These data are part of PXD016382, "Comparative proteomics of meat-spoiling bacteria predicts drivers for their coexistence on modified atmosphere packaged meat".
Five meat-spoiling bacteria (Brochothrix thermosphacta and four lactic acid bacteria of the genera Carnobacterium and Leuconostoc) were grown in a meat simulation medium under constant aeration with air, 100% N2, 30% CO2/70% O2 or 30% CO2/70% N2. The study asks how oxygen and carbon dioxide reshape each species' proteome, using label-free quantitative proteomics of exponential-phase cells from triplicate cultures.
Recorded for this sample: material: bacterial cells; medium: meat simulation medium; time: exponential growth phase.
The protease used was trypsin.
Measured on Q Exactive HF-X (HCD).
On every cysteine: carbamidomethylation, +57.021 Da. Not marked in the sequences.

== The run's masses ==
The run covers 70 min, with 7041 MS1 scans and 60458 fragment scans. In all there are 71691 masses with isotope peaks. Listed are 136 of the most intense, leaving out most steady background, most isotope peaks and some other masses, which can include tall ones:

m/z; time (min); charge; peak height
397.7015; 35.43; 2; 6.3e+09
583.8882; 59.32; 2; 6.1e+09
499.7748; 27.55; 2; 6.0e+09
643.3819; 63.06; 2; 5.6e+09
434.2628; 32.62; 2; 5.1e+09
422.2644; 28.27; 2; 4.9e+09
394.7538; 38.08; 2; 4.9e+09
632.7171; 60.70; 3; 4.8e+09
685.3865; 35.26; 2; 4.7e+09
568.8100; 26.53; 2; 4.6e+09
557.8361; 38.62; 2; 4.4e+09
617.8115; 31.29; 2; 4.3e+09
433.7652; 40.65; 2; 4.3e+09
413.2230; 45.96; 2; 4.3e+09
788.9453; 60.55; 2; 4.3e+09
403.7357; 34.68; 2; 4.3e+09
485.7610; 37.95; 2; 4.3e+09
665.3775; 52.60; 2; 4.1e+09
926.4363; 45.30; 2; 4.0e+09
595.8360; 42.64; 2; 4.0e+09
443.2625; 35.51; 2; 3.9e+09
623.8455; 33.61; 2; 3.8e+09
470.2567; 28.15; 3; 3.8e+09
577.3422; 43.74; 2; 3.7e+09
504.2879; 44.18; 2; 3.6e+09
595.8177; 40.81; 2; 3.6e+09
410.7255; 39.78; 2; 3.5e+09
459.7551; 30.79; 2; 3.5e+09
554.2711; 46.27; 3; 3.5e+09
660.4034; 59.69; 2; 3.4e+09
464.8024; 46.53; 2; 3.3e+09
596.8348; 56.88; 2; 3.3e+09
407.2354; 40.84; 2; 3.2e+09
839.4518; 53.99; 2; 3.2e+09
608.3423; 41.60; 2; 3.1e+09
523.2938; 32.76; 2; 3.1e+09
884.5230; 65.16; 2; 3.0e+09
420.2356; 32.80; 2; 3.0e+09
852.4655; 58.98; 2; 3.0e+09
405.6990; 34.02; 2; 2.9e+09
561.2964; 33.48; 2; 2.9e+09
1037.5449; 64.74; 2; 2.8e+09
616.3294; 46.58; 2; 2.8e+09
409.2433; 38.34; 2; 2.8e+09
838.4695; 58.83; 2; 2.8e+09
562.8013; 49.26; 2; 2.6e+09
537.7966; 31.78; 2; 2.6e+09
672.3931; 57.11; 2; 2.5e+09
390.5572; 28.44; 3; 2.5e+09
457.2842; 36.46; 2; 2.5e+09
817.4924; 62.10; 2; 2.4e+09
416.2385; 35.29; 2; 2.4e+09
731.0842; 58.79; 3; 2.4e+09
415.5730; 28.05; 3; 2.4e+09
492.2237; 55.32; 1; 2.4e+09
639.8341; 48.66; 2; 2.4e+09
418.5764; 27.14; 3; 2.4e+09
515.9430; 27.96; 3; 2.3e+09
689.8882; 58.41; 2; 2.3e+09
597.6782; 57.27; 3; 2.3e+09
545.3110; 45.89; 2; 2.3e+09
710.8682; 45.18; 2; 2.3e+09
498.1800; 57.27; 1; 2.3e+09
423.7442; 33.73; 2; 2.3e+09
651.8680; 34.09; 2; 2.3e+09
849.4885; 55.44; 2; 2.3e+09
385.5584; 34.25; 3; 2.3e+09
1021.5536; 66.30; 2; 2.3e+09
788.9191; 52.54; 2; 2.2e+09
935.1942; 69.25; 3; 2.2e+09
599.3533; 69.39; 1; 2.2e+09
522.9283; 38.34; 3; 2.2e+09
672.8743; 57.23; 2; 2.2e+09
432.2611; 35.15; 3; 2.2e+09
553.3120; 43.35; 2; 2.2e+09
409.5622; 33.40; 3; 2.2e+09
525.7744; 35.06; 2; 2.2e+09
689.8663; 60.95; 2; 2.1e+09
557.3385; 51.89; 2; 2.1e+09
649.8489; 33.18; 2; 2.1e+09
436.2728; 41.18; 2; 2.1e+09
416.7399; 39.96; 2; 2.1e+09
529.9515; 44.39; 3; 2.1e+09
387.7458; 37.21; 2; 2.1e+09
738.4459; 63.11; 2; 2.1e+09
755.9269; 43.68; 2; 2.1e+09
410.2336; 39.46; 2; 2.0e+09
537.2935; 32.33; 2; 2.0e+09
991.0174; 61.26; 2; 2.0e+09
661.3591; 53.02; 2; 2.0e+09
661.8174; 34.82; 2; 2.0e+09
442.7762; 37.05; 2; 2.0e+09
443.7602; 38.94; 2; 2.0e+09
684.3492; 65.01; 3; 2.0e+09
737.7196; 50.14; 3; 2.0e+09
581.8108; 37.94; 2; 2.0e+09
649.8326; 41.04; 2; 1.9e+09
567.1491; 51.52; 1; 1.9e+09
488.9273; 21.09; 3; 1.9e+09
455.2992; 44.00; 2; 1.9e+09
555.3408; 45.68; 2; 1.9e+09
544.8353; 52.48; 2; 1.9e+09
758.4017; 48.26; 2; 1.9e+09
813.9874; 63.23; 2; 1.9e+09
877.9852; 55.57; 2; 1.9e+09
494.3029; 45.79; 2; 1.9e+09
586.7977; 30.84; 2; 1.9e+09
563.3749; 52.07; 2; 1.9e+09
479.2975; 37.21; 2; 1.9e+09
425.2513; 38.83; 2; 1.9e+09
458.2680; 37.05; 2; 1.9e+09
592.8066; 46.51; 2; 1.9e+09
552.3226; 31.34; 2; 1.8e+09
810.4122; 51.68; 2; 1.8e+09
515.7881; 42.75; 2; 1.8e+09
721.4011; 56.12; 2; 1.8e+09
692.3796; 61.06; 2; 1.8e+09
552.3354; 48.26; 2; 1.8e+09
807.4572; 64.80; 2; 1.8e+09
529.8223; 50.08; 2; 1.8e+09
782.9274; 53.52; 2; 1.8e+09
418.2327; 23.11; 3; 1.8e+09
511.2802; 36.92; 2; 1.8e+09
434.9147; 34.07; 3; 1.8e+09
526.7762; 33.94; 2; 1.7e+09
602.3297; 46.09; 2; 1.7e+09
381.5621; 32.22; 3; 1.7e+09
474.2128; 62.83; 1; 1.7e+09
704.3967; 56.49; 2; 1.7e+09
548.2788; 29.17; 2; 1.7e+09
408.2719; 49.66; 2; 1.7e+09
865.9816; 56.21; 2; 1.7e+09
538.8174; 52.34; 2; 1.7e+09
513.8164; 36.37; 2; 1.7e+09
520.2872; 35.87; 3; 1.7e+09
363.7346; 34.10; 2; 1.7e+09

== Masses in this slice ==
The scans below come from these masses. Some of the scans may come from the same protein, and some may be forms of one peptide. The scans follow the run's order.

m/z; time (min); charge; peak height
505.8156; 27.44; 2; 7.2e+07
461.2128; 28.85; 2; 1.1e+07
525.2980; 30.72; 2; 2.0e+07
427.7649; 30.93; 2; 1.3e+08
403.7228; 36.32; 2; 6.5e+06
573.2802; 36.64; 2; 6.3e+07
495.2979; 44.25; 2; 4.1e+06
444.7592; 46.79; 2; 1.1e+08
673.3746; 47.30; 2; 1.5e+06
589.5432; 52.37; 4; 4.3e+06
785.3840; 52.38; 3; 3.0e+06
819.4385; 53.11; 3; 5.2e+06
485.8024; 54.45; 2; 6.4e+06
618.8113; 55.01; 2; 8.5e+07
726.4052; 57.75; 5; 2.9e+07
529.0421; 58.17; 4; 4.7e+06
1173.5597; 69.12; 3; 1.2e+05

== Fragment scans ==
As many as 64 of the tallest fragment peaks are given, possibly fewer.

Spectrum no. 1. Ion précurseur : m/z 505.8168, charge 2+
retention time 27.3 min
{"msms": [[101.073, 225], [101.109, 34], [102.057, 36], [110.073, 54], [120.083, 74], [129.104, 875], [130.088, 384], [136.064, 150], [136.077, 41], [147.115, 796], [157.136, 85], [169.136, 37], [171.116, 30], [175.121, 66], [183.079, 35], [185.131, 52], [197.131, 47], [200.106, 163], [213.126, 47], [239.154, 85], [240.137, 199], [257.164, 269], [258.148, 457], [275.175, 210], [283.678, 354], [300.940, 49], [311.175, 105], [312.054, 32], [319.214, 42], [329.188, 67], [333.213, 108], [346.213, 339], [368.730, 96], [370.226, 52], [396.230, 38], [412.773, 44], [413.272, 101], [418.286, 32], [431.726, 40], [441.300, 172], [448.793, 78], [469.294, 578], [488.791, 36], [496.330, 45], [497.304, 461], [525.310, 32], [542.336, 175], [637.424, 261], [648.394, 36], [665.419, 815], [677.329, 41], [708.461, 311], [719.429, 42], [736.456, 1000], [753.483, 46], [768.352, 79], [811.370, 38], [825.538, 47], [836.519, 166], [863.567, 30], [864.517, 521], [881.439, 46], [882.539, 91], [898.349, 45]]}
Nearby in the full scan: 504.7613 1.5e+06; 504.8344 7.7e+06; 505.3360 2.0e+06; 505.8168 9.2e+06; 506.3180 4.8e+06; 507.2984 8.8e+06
Peak identities: y1 (147.12), y2 (275.18), y3 (346.21), y5 (542.34), b3 (370.23), b4 (469.29), b5++ (283.68), b6 (665.42), b6++ (333.21), b7 (736.46), b7++ (368.73), b8 (864.52), y1-H2O (129.10), y1-NH3 (130.09), y2-H2O (257.16), y2-NH3 (258.15), y3-NH3 (329.19), y5-NH3 (525.31), b2-NH3 (239.15), b6-NH3 (648.39), b7-NH3 (719.43), a4 (441.30), a6 (637.42), a7 (708.46), a8 (836.52), precursor-NH3++ (497.30), VP-CO internal (169.14), VA internal (171.12), VP internal (197.13), AQ internal (200.11), NVP internal (311.18), PVAQ internal (396.23), Q immonium (101.07), K immonium (101.11)
Likeliest peptide: RVNVPVAQK, firm
From: Uncharacterized protein (BTBSAS_110049, A0A1D2KJ00)

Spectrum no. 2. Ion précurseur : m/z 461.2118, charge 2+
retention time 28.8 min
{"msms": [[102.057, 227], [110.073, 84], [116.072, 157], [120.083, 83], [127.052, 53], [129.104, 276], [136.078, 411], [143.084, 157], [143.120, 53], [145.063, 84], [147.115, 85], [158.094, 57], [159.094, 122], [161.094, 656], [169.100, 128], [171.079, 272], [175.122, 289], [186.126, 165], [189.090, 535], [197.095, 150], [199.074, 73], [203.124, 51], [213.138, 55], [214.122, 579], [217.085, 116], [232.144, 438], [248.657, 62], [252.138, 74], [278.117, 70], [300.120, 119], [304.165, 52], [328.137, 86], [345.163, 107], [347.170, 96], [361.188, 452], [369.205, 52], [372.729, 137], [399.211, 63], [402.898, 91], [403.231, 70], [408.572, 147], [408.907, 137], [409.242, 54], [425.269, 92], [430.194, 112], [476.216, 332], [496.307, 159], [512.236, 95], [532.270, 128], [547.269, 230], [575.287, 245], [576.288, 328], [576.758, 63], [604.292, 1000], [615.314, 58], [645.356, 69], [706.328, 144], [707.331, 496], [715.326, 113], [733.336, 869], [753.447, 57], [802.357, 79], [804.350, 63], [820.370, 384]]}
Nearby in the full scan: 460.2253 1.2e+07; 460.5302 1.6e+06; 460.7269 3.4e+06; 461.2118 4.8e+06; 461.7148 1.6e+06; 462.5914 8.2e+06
Peak identities: y1 (175.12), y2 (304.17), y3 (361.19), y4 (547.27), y5 (604.29), y6 (733.34), y7 (820.37), b2 (189.09), y1-NH3 (158.09), y6-H2O (715.33), y7-H2O (802.36), b2-H2O (171.08), b3-H2O (300.12), a2 (161.09), SE-H2O internal (199.07), SE internal (217.09), E immonium (102.06), W immonium (159.09)
Likeliest peptide: TSEGWGER, firm
From: Uncharacterized protein (BTBSAS_110049, A0A1D2KJ00)

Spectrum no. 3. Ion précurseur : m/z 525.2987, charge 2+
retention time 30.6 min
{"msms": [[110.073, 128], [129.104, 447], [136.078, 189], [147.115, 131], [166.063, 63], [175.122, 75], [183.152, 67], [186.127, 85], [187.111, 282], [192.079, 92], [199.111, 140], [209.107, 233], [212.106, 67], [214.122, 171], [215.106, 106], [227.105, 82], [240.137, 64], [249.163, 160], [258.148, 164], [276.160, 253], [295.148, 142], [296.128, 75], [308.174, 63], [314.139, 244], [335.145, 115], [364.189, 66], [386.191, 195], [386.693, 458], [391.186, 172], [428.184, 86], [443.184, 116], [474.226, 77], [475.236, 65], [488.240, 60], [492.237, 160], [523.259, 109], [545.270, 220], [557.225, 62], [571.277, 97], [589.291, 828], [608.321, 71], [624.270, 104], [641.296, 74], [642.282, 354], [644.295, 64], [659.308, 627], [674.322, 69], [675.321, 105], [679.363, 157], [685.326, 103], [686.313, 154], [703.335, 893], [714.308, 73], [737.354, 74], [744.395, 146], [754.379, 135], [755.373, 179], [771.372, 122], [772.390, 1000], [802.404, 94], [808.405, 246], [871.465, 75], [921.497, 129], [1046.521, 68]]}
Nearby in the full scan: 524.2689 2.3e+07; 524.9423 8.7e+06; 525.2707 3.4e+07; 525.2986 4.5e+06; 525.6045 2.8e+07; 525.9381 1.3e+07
Peak identities: y1 (175.12), y5 (608.32), y6 (679.36), y7 (808.41), y8 (921.50)
Likeliest peptide: KLEAFAQSR, good
From: Esterase (CNY62_02910, A0A1D2LPE5)

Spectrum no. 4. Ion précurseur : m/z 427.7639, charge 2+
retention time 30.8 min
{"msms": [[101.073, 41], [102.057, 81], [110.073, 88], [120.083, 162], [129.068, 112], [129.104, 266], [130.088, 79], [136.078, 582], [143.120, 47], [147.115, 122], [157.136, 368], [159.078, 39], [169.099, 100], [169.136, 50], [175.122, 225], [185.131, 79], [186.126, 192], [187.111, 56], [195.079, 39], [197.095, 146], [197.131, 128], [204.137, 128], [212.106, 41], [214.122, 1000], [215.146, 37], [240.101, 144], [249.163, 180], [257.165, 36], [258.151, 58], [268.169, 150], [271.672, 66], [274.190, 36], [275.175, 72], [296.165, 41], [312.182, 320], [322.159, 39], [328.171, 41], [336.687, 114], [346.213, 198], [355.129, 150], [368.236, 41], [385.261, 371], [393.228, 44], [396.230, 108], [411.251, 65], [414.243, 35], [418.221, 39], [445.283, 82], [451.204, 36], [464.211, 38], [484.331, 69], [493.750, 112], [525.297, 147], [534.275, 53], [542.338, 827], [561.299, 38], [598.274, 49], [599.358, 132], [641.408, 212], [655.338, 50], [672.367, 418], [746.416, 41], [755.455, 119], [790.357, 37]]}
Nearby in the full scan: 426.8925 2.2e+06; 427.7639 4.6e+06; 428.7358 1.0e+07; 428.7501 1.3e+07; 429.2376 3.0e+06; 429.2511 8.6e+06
Compared with scan 1, the neutral mass is about 156.11 Da lighter. The peaks in common include that scan's y1, y2, y3 and y5. Shifted by that mass: that scan's b3 to 214.12 (b2 here).
Peak identities: y1 (147.12), y2 (275.18), y3 (346.21), y4 (445.28), y5 (542.34), y5++ (271.67), y6 (641.41), y7 (755.46), b2 (214.12), y1-H2O (129.10), y1-NH3 (130.09), y2-H2O (257.17), y2-NH3 (258.15), b2-NH3 (197.10), b3-NH3 (296.17), a2 (186.13), PVA internal (268.17), PVAQ internal (396.23), Q immonium (101.07)
Likeliest peptide: VNVPVAQK, firm
From: Uncharacterized protein (BTBSAS_110049, A0A1D2KJ00)

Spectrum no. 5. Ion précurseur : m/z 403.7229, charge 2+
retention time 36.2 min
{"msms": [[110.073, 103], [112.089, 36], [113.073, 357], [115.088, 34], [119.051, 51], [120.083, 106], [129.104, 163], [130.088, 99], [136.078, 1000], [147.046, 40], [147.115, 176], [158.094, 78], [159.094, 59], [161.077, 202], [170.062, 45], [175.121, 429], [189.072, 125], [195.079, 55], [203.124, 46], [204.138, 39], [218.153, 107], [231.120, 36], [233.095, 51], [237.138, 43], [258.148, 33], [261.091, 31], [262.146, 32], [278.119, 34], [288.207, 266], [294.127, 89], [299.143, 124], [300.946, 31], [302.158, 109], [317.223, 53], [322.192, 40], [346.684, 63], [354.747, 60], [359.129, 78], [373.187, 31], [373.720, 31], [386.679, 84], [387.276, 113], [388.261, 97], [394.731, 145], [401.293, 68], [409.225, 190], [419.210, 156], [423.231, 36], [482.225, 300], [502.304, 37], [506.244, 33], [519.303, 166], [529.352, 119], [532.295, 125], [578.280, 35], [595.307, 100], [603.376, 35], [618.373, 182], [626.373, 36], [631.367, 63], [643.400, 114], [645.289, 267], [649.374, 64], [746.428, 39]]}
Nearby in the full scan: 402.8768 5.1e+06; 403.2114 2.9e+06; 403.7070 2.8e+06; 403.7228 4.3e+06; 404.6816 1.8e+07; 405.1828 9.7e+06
Peak identities: y1 (147.12), y2 (218.15), y3 (317.22), y4 (388.26), y5 (519.30), y6 (618.37), b2 (189.07), y1-H2O (129.10), y1-NH3 (130.09), a2 (161.08)
Likeliest peptide: GMVMAVAK, firm
From: Threonine synthase (thrC, A0A1D2LFQ4)

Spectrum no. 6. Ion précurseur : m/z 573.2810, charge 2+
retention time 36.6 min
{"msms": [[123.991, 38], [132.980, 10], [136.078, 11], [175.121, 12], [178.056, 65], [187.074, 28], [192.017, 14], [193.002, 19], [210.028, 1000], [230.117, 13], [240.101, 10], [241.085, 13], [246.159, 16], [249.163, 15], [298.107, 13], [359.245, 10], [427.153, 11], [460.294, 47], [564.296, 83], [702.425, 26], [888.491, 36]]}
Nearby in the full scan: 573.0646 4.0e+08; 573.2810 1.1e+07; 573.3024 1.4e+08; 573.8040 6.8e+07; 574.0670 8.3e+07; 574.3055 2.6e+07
Peak identities: a2 (249.16), Y immonium (136.08)
Likeliest peptide: YIVTEDDYK, tentative
From: Uncharacterized protein (BTBSAS_110049, A0A1D2KJ00), if the peptide is right

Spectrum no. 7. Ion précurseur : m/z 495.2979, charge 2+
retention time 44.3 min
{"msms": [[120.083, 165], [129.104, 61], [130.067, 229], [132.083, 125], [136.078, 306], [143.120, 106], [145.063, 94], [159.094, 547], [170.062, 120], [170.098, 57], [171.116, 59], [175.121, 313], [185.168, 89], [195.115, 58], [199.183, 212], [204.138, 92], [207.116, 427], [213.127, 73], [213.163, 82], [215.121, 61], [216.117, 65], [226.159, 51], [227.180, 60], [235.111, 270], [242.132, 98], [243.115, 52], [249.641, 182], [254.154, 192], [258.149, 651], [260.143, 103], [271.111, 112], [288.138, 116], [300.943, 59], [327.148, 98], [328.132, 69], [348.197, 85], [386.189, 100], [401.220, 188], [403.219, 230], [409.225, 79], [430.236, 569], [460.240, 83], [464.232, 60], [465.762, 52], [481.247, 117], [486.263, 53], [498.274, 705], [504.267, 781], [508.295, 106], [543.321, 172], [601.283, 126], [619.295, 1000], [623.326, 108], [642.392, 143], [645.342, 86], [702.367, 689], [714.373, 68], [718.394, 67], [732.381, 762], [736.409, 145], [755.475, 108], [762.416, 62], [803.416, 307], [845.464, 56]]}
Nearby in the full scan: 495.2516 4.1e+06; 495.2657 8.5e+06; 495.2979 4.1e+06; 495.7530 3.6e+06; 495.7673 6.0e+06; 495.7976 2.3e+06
Peak identities: y2 (204.14), y4 (430.24), y5 (543.32), y6 (642.39), y7 (755.48), b2 (235.11), b3 (348.20), y1-H2O (129.10), a2 (207.12), Y immonium (136.08)
Likeliest peptide: AYIVIPEGK, good
From: Threonine synthase (thrC, A0A1D2LFQ4)
Likely co-fragmented peptide: SGLLDTPMR (2+, m/z 495.27): b2 (145.06), y1 (175.12), b3 (258.15), y3 (403.22), b5 (486.26), y4 (504.27), y5 (619.30), y6 (732.38), y7 (845.46)

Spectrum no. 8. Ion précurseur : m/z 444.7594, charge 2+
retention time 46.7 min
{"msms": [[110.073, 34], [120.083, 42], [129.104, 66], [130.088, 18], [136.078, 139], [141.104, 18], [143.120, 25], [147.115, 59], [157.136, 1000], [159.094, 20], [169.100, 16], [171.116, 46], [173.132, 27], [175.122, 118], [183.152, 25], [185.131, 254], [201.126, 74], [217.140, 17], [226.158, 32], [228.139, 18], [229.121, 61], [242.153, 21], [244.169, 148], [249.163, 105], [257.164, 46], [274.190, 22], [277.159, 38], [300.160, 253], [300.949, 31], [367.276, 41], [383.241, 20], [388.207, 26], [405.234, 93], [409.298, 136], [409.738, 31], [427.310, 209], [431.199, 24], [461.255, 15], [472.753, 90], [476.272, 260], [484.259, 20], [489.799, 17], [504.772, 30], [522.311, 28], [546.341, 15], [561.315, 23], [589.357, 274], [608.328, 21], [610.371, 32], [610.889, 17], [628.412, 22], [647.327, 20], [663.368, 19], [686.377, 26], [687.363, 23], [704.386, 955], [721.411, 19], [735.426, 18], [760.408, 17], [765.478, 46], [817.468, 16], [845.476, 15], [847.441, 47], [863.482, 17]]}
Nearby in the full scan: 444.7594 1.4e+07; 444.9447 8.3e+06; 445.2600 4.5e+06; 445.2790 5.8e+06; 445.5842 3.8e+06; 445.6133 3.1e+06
Peak identities: y1 (175.12), y2 (274.19), y3 (405.23), y4 (476.27), y5 (589.36), y6 (704.39), y7 (817.47), b2 (185.13), b3 (300.16), y2-NH3 (257.16), y3-NH3 (388.21), y6-H2O (686.38), y6-NH3 (687.36), a2 (157.14), ID-CO internal (201.13), ID internal (229.12), DLAM internal (431.20)
Likeliest peptide: AIDLAMVR, firm
From: Uncharacterized protein (BTBSAS_110049, A0A1D2KJ00)
Likely co-fragmented peptide: LGAINVHASLLPK (3+, m/z 444.94): y1 (147.12), b2 (171.12), b3 (242.15), y2 (244.17), y6 (628.41), y7 (765.48), b9 (863.48)

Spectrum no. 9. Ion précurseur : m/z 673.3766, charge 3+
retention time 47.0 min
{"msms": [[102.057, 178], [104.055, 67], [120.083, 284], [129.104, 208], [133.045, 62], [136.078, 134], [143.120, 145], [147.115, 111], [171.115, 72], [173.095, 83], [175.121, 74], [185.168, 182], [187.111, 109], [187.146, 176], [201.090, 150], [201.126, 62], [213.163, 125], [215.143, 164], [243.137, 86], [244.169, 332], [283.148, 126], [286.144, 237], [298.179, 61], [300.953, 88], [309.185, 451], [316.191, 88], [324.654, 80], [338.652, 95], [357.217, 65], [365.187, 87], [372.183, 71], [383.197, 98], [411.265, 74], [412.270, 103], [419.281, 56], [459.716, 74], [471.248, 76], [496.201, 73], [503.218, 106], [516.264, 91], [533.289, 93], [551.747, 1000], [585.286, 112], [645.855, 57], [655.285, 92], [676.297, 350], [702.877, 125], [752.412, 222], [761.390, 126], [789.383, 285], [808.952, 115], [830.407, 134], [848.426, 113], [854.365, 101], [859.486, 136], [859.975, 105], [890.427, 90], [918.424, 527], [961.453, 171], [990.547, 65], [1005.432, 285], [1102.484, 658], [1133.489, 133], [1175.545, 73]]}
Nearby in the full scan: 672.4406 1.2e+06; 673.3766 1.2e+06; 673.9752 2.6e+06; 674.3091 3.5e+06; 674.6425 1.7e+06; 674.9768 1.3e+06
Peak identities: y1 (147.12), y8 (990.55), y11++ (645.86), y12++ (702.88), y13++ (752.41), y14++ (808.95), y15++ (859.49), b2 (201.09), y1-H2O (129.10), b4-H2O (383.20), a1 (102.06), a2 (173.10), Y immonium (136.08)
Likeliest peptide: EAVTLVNSVNPYRIEGQK at M+1, good
From: Threonine synthase (thrC, A0A1D2LFQ4)

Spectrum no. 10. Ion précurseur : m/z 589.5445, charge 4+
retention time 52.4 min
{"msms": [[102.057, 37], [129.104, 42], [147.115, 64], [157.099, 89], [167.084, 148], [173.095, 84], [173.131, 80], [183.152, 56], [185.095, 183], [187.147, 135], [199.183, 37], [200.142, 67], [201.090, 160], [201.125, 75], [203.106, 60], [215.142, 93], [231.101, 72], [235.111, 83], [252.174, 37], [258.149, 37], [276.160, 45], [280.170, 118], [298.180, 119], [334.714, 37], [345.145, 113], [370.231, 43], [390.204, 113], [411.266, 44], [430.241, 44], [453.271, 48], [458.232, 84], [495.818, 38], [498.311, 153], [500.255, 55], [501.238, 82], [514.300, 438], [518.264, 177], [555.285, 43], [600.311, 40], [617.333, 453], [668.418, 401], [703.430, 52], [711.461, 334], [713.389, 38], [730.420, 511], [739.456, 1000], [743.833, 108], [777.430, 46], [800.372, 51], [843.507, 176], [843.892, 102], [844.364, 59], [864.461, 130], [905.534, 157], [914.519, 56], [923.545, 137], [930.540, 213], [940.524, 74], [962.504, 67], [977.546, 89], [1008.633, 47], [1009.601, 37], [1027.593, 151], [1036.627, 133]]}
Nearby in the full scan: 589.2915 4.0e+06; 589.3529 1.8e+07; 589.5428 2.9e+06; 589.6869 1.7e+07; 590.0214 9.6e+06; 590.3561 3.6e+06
Peak identities: y1 (147.12), y2 (276.16), y12++ (743.83), y13++ (800.37), y14++ (843.89), b2 (231.10), b3 (345.15), b4 (458.23), b5 (555.29), y1-H2O (129.10), y2-H2O (258.15), a2 (203.11), E immonium (102.06)
Likeliest peptide: TENIPLSINDLEHAYCHAEK at M+1, good
From: Esterase (CNY62_02910, A0A1D2LPE5)

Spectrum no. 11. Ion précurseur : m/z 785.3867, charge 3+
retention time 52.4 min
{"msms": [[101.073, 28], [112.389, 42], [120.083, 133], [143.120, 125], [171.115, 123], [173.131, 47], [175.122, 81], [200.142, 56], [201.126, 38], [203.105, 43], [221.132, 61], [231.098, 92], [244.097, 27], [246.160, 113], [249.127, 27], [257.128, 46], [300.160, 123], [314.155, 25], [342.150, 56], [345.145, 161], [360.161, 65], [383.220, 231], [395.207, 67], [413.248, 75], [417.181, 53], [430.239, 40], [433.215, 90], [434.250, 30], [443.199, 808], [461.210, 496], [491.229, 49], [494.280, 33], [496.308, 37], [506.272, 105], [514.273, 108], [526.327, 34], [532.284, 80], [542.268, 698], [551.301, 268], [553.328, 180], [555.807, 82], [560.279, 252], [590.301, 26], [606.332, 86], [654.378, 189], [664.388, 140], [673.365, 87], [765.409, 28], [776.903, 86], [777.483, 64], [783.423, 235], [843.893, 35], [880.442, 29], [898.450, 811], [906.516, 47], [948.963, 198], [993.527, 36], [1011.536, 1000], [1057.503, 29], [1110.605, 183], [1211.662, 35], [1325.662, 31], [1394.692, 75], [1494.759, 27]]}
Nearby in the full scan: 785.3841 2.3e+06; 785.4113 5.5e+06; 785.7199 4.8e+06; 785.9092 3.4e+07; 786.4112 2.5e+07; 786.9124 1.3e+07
Peak identities: y14++ (843.89), y16++ (948.96), b2 (231.10), b3 (345.15), a2 (203.11)
Likeliest peptide: TENIPLSINDLEHAYCHAEK, tentative
From: Esterase (CNY62_02910, A0A1D2LPE5), if the peptide is right

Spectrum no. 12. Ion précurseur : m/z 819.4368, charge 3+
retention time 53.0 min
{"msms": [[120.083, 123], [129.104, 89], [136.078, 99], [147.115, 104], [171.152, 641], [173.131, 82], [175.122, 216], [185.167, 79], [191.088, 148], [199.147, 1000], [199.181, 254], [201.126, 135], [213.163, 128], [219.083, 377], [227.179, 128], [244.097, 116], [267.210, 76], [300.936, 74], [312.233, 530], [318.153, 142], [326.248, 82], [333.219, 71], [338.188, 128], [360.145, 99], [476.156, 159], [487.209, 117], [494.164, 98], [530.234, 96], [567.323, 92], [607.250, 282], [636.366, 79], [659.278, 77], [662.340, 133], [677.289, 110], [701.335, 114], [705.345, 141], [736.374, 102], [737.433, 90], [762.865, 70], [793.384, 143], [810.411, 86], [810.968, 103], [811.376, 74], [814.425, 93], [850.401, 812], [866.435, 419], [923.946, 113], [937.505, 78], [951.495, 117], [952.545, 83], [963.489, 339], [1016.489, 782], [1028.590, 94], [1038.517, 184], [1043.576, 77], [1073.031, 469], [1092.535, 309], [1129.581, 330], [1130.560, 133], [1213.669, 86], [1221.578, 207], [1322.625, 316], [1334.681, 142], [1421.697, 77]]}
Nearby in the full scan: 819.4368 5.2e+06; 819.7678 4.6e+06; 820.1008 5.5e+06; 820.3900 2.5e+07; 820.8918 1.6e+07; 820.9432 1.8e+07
Peak identities: y1 (147.12), y3 (333.22), y5 (567.32), y7 (737.43), y9 (937.51), y13 (1334.68), y14++ (736.37), y16++ (866.44), y17++ (923.95), y19++ (1016.49), y20++ (1073.03), y21++ (1129.58), b2 (199.15), b3 (312.23), y1-H2O (129.10), a2 (171.15), VIL internal (326.25), F immonium (120.08), Y immonium (136.08)
Likeliest peptide: VVILGQDPYHGPDQAEGLSFSVK, good
From: Uracil-DNA glycosylase (ung, A0A1D2LID3)
Likely co-fragmented peptide: SMVTEEIGMNEMIR (2+, m/z 820.39): y1 (175.12), b2 (219.08), b3 (318.15), y5 (662.34), b6 (677.29), y6 (793.38), y7 (850.40), y8 (963.49), y9 (1092.54), y10 (1221.58), y11 (1322.63), y12 (1421.70)

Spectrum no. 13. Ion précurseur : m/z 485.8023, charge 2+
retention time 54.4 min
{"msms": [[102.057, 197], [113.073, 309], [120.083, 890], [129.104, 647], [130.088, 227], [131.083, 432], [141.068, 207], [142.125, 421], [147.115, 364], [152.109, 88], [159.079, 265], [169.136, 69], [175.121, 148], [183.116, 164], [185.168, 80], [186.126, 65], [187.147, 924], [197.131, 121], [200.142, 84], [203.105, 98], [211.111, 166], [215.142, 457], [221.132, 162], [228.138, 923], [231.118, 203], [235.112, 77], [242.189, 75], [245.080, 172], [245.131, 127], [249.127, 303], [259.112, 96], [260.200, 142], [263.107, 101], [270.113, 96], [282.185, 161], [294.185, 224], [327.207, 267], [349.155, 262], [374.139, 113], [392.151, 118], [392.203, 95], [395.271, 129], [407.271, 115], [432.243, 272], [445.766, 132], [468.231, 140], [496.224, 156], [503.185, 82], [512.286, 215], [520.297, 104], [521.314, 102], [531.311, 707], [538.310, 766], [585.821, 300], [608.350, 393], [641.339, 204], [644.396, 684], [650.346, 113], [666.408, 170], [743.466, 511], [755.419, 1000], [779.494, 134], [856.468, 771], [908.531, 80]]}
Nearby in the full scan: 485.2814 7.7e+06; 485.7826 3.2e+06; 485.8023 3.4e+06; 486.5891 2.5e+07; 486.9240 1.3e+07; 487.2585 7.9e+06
Peak identities: y1 (175.12), y3 (432.24), y4 (531.31), y5 (644.40), y6 (743.47), b2 (228.14), b3 (327.21), b2-NH3 (211.11), a2 (200.14)
Likeliest peptide: LNVLVAWR, firm
From: Carboxymuconolactone decarboxylase family protein (ydfG, A0A1D2LRB8)
Likely co-fragmented peptide: ITFSNFLK (2+, m/z 485.28): y1 (147.12), b2 (215.14), y2 (260.20), y3 (407.27), y4 (521.31), y5 (608.35), y6 (755.42), y7 (856.47)

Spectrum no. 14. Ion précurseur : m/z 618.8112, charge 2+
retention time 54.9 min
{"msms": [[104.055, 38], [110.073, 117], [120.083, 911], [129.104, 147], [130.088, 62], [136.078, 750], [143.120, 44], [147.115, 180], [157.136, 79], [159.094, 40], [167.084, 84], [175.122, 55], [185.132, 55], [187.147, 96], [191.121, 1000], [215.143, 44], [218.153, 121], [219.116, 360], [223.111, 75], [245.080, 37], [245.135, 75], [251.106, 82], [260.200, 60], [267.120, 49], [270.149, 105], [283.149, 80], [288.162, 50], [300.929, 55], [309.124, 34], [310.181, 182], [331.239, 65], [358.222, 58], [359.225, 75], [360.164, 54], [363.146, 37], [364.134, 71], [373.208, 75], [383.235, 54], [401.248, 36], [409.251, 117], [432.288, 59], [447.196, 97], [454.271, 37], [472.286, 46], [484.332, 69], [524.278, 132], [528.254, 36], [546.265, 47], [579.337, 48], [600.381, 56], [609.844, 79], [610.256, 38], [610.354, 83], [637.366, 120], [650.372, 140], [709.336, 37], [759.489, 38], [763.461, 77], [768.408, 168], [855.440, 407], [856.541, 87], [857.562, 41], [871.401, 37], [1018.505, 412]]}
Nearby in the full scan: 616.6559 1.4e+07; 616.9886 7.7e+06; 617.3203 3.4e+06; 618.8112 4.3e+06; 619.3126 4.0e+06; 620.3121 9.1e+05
Peak identities: y1 (147.12), y2 (310.18), y3 (409.25), y4 (524.28), y5 (637.37), y6 (768.41), y7 (855.44), y8 (1018.51), b2 (219.12), y1-H2O (129.10), y1-NH3 (130.09), a2 (191.12), YS-CO internal (223.11), ML internal (245.14), YS internal (251.11), MLD internal (360.16), SMLD internal (447.20), M immonium (104.06), F immonium (120.08), Y immonium (136.08)
Likeliest peptide: AFYSMLDVYK, firm
From: Uncharacterized protein (BTBSAS_110049, A0A1D2KJ00)

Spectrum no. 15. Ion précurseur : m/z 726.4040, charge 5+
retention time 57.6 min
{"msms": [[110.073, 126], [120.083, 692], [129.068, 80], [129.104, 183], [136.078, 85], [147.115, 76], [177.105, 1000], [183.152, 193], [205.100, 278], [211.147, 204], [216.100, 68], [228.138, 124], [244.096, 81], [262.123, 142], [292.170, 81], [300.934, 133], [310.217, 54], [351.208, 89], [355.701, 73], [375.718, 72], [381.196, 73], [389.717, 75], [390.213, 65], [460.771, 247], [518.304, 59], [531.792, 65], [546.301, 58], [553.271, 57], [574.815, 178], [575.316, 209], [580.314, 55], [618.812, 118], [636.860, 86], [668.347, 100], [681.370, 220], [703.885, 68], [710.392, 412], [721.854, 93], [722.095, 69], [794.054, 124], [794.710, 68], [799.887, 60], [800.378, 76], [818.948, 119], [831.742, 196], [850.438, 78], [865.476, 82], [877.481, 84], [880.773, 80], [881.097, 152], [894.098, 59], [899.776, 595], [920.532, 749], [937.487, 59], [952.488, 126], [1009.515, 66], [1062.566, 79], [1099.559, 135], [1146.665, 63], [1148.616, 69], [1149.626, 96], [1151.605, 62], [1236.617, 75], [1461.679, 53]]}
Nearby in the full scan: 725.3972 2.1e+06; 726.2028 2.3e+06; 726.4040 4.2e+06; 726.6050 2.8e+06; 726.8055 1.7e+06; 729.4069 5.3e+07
Peak identities: y1 (147.12), y6 (710.39), y6++ (355.70), y8 (920.53), y8++ (460.77), b2 (292.17), b5 (681.37), b6++ (389.72), b11++ (668.35), y1-H2O (129.10), LPV internal (310.22), KEFL internal (518.30), H immonium (110.07), F immonium (120.08), Y immonium (136.08)
Likeliest peptide: YKEFLPVNENTPLLSLHEGNTPLVPLPHLSEK at M+2, tentative
From: Threonine synthase (thrC, A0A1D2LFQ4), if the peptide is right

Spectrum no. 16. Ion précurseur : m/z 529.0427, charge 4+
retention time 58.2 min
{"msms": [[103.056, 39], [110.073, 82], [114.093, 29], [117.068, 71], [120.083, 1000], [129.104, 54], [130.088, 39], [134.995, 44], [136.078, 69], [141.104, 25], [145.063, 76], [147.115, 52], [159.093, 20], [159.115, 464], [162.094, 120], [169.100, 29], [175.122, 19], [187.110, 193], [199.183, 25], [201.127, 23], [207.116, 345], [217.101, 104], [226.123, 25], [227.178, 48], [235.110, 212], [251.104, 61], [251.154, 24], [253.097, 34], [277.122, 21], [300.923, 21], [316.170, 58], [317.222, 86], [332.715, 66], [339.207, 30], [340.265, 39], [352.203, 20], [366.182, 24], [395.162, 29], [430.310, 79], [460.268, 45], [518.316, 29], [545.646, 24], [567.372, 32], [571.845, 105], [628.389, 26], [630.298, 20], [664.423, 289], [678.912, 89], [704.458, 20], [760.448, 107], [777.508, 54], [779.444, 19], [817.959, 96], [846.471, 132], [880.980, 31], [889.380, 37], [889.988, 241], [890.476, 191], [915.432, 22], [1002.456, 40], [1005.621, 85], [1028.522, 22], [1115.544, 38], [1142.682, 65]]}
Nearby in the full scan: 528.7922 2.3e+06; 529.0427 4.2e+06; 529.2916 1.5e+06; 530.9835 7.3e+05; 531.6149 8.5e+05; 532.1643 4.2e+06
Peak identities: nothing assigned
Likeliest peptide: no peptide assigned

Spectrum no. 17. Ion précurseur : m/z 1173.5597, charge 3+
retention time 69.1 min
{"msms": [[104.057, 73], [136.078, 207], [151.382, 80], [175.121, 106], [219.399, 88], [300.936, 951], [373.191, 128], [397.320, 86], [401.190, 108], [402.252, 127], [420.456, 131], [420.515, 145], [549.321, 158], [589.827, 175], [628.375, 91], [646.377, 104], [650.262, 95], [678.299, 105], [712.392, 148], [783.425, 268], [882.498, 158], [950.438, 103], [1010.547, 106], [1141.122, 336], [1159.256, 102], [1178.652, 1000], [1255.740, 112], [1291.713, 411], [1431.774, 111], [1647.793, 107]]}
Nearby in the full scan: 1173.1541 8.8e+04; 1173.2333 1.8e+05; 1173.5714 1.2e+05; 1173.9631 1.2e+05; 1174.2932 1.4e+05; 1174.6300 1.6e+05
Peak identities: y1 (175.12), y3 (402.25), y4 (549.32), y5 (712.39), y6 (783.43), y7 (882.50), y8 (1010.55), y10 (1178.65), y10++ (589.83), y11 (1291.71), y11++ (646.38), b5 (650.26), b12++ (678.30), Y immonium (136.08)
Likeliest peptide: SFYHDIGEGAN[+0.9840]YYSYLSEELPAQVAYFLNR at M+1, fair; alternatively SFYHDIGEGANYYSYLSEELPAQVAYFLNR at M+2, speculative
Either deamidation, or the instrument picked a heavier isotope.
From: Esterase (CNY62_02910, A0A1D2LPE5)

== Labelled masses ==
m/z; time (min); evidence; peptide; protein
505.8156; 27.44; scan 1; RVNVPVAQK; Uncharacterized protein (A0A1D2KJ00)
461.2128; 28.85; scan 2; TSEGWGER; Uncharacterized protein (A0A1D2KJ00)
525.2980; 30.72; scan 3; KLEAFAQSR; Esterase (A0A1D2LPE5)
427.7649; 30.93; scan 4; VNVPVAQK; Uncharacterized protein (A0A1D2KJ00)
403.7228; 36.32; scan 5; GMVMAVAK; thrC
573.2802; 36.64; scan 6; YIVTEDDYK (uncertain); Uncharacterized protein (A0A1D2KJ00), if the peptide is right
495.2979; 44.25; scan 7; AYIVIPEGK; thrC
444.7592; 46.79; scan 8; AIDLAMVR; Uncharacterized protein (A0A1D2KJ00)
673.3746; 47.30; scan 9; EAVTLVNSVNPYRIEGQK at M+1; thrC
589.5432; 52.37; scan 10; TENIPLSINDLEHAYCHAEK at M+1; Esterase (A0A1D2LPE5)
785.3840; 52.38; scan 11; TENIPLSINDLEHAYCHAEK (uncertain); Esterase (A0A1D2LPE5), if the peptide is right
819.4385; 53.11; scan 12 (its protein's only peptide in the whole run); VVILGQDPYHGPDQAEGLSFSVK; ung (rests on one peptide)
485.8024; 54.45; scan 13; LNVLVAWR; ydfG
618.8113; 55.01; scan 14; AFYSMLDVYK; Uncharacterized protein (A0A1D2KJ00)
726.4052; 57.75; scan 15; YKEFLPVNENTPLLSLHEGNTPLVPLPHLSEK at M+2 (uncertain); thrC, if the peptide is right
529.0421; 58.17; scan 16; no label; -
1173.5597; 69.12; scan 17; SFYHDIGEGAN[+0.9840]YYSYLSEELPAQVAYFLNR at M+1 (uncertain); Esterase (A0A1D2LPE5)

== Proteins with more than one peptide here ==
- Scans 1, 2, 4, 8 and 14: 5 peptides of Uncharacterized protein (BTBSAS_110049, A0A1D2KJ00). These scans cover residues 11-18, 102-111, 114-122 and 138-145 of its 176 residues. Scan 6 may belong here too.
- Scans 3, 10 and 17: 3 peptides of Esterase (CNY62_02910, A0A1D2LPE5). These scans cover residues 73-102, 165-184 and 207-215 of its 247 residues. Scan 11 may belong here too.
- Scans 5, 7 and 9: 3 peptides of Threonine synthase (thrC, A0A1D2LFQ4). These scans cover residues 62-69, 101-109 and 146-163 of its 351 residues. Scan 15 may belong here too.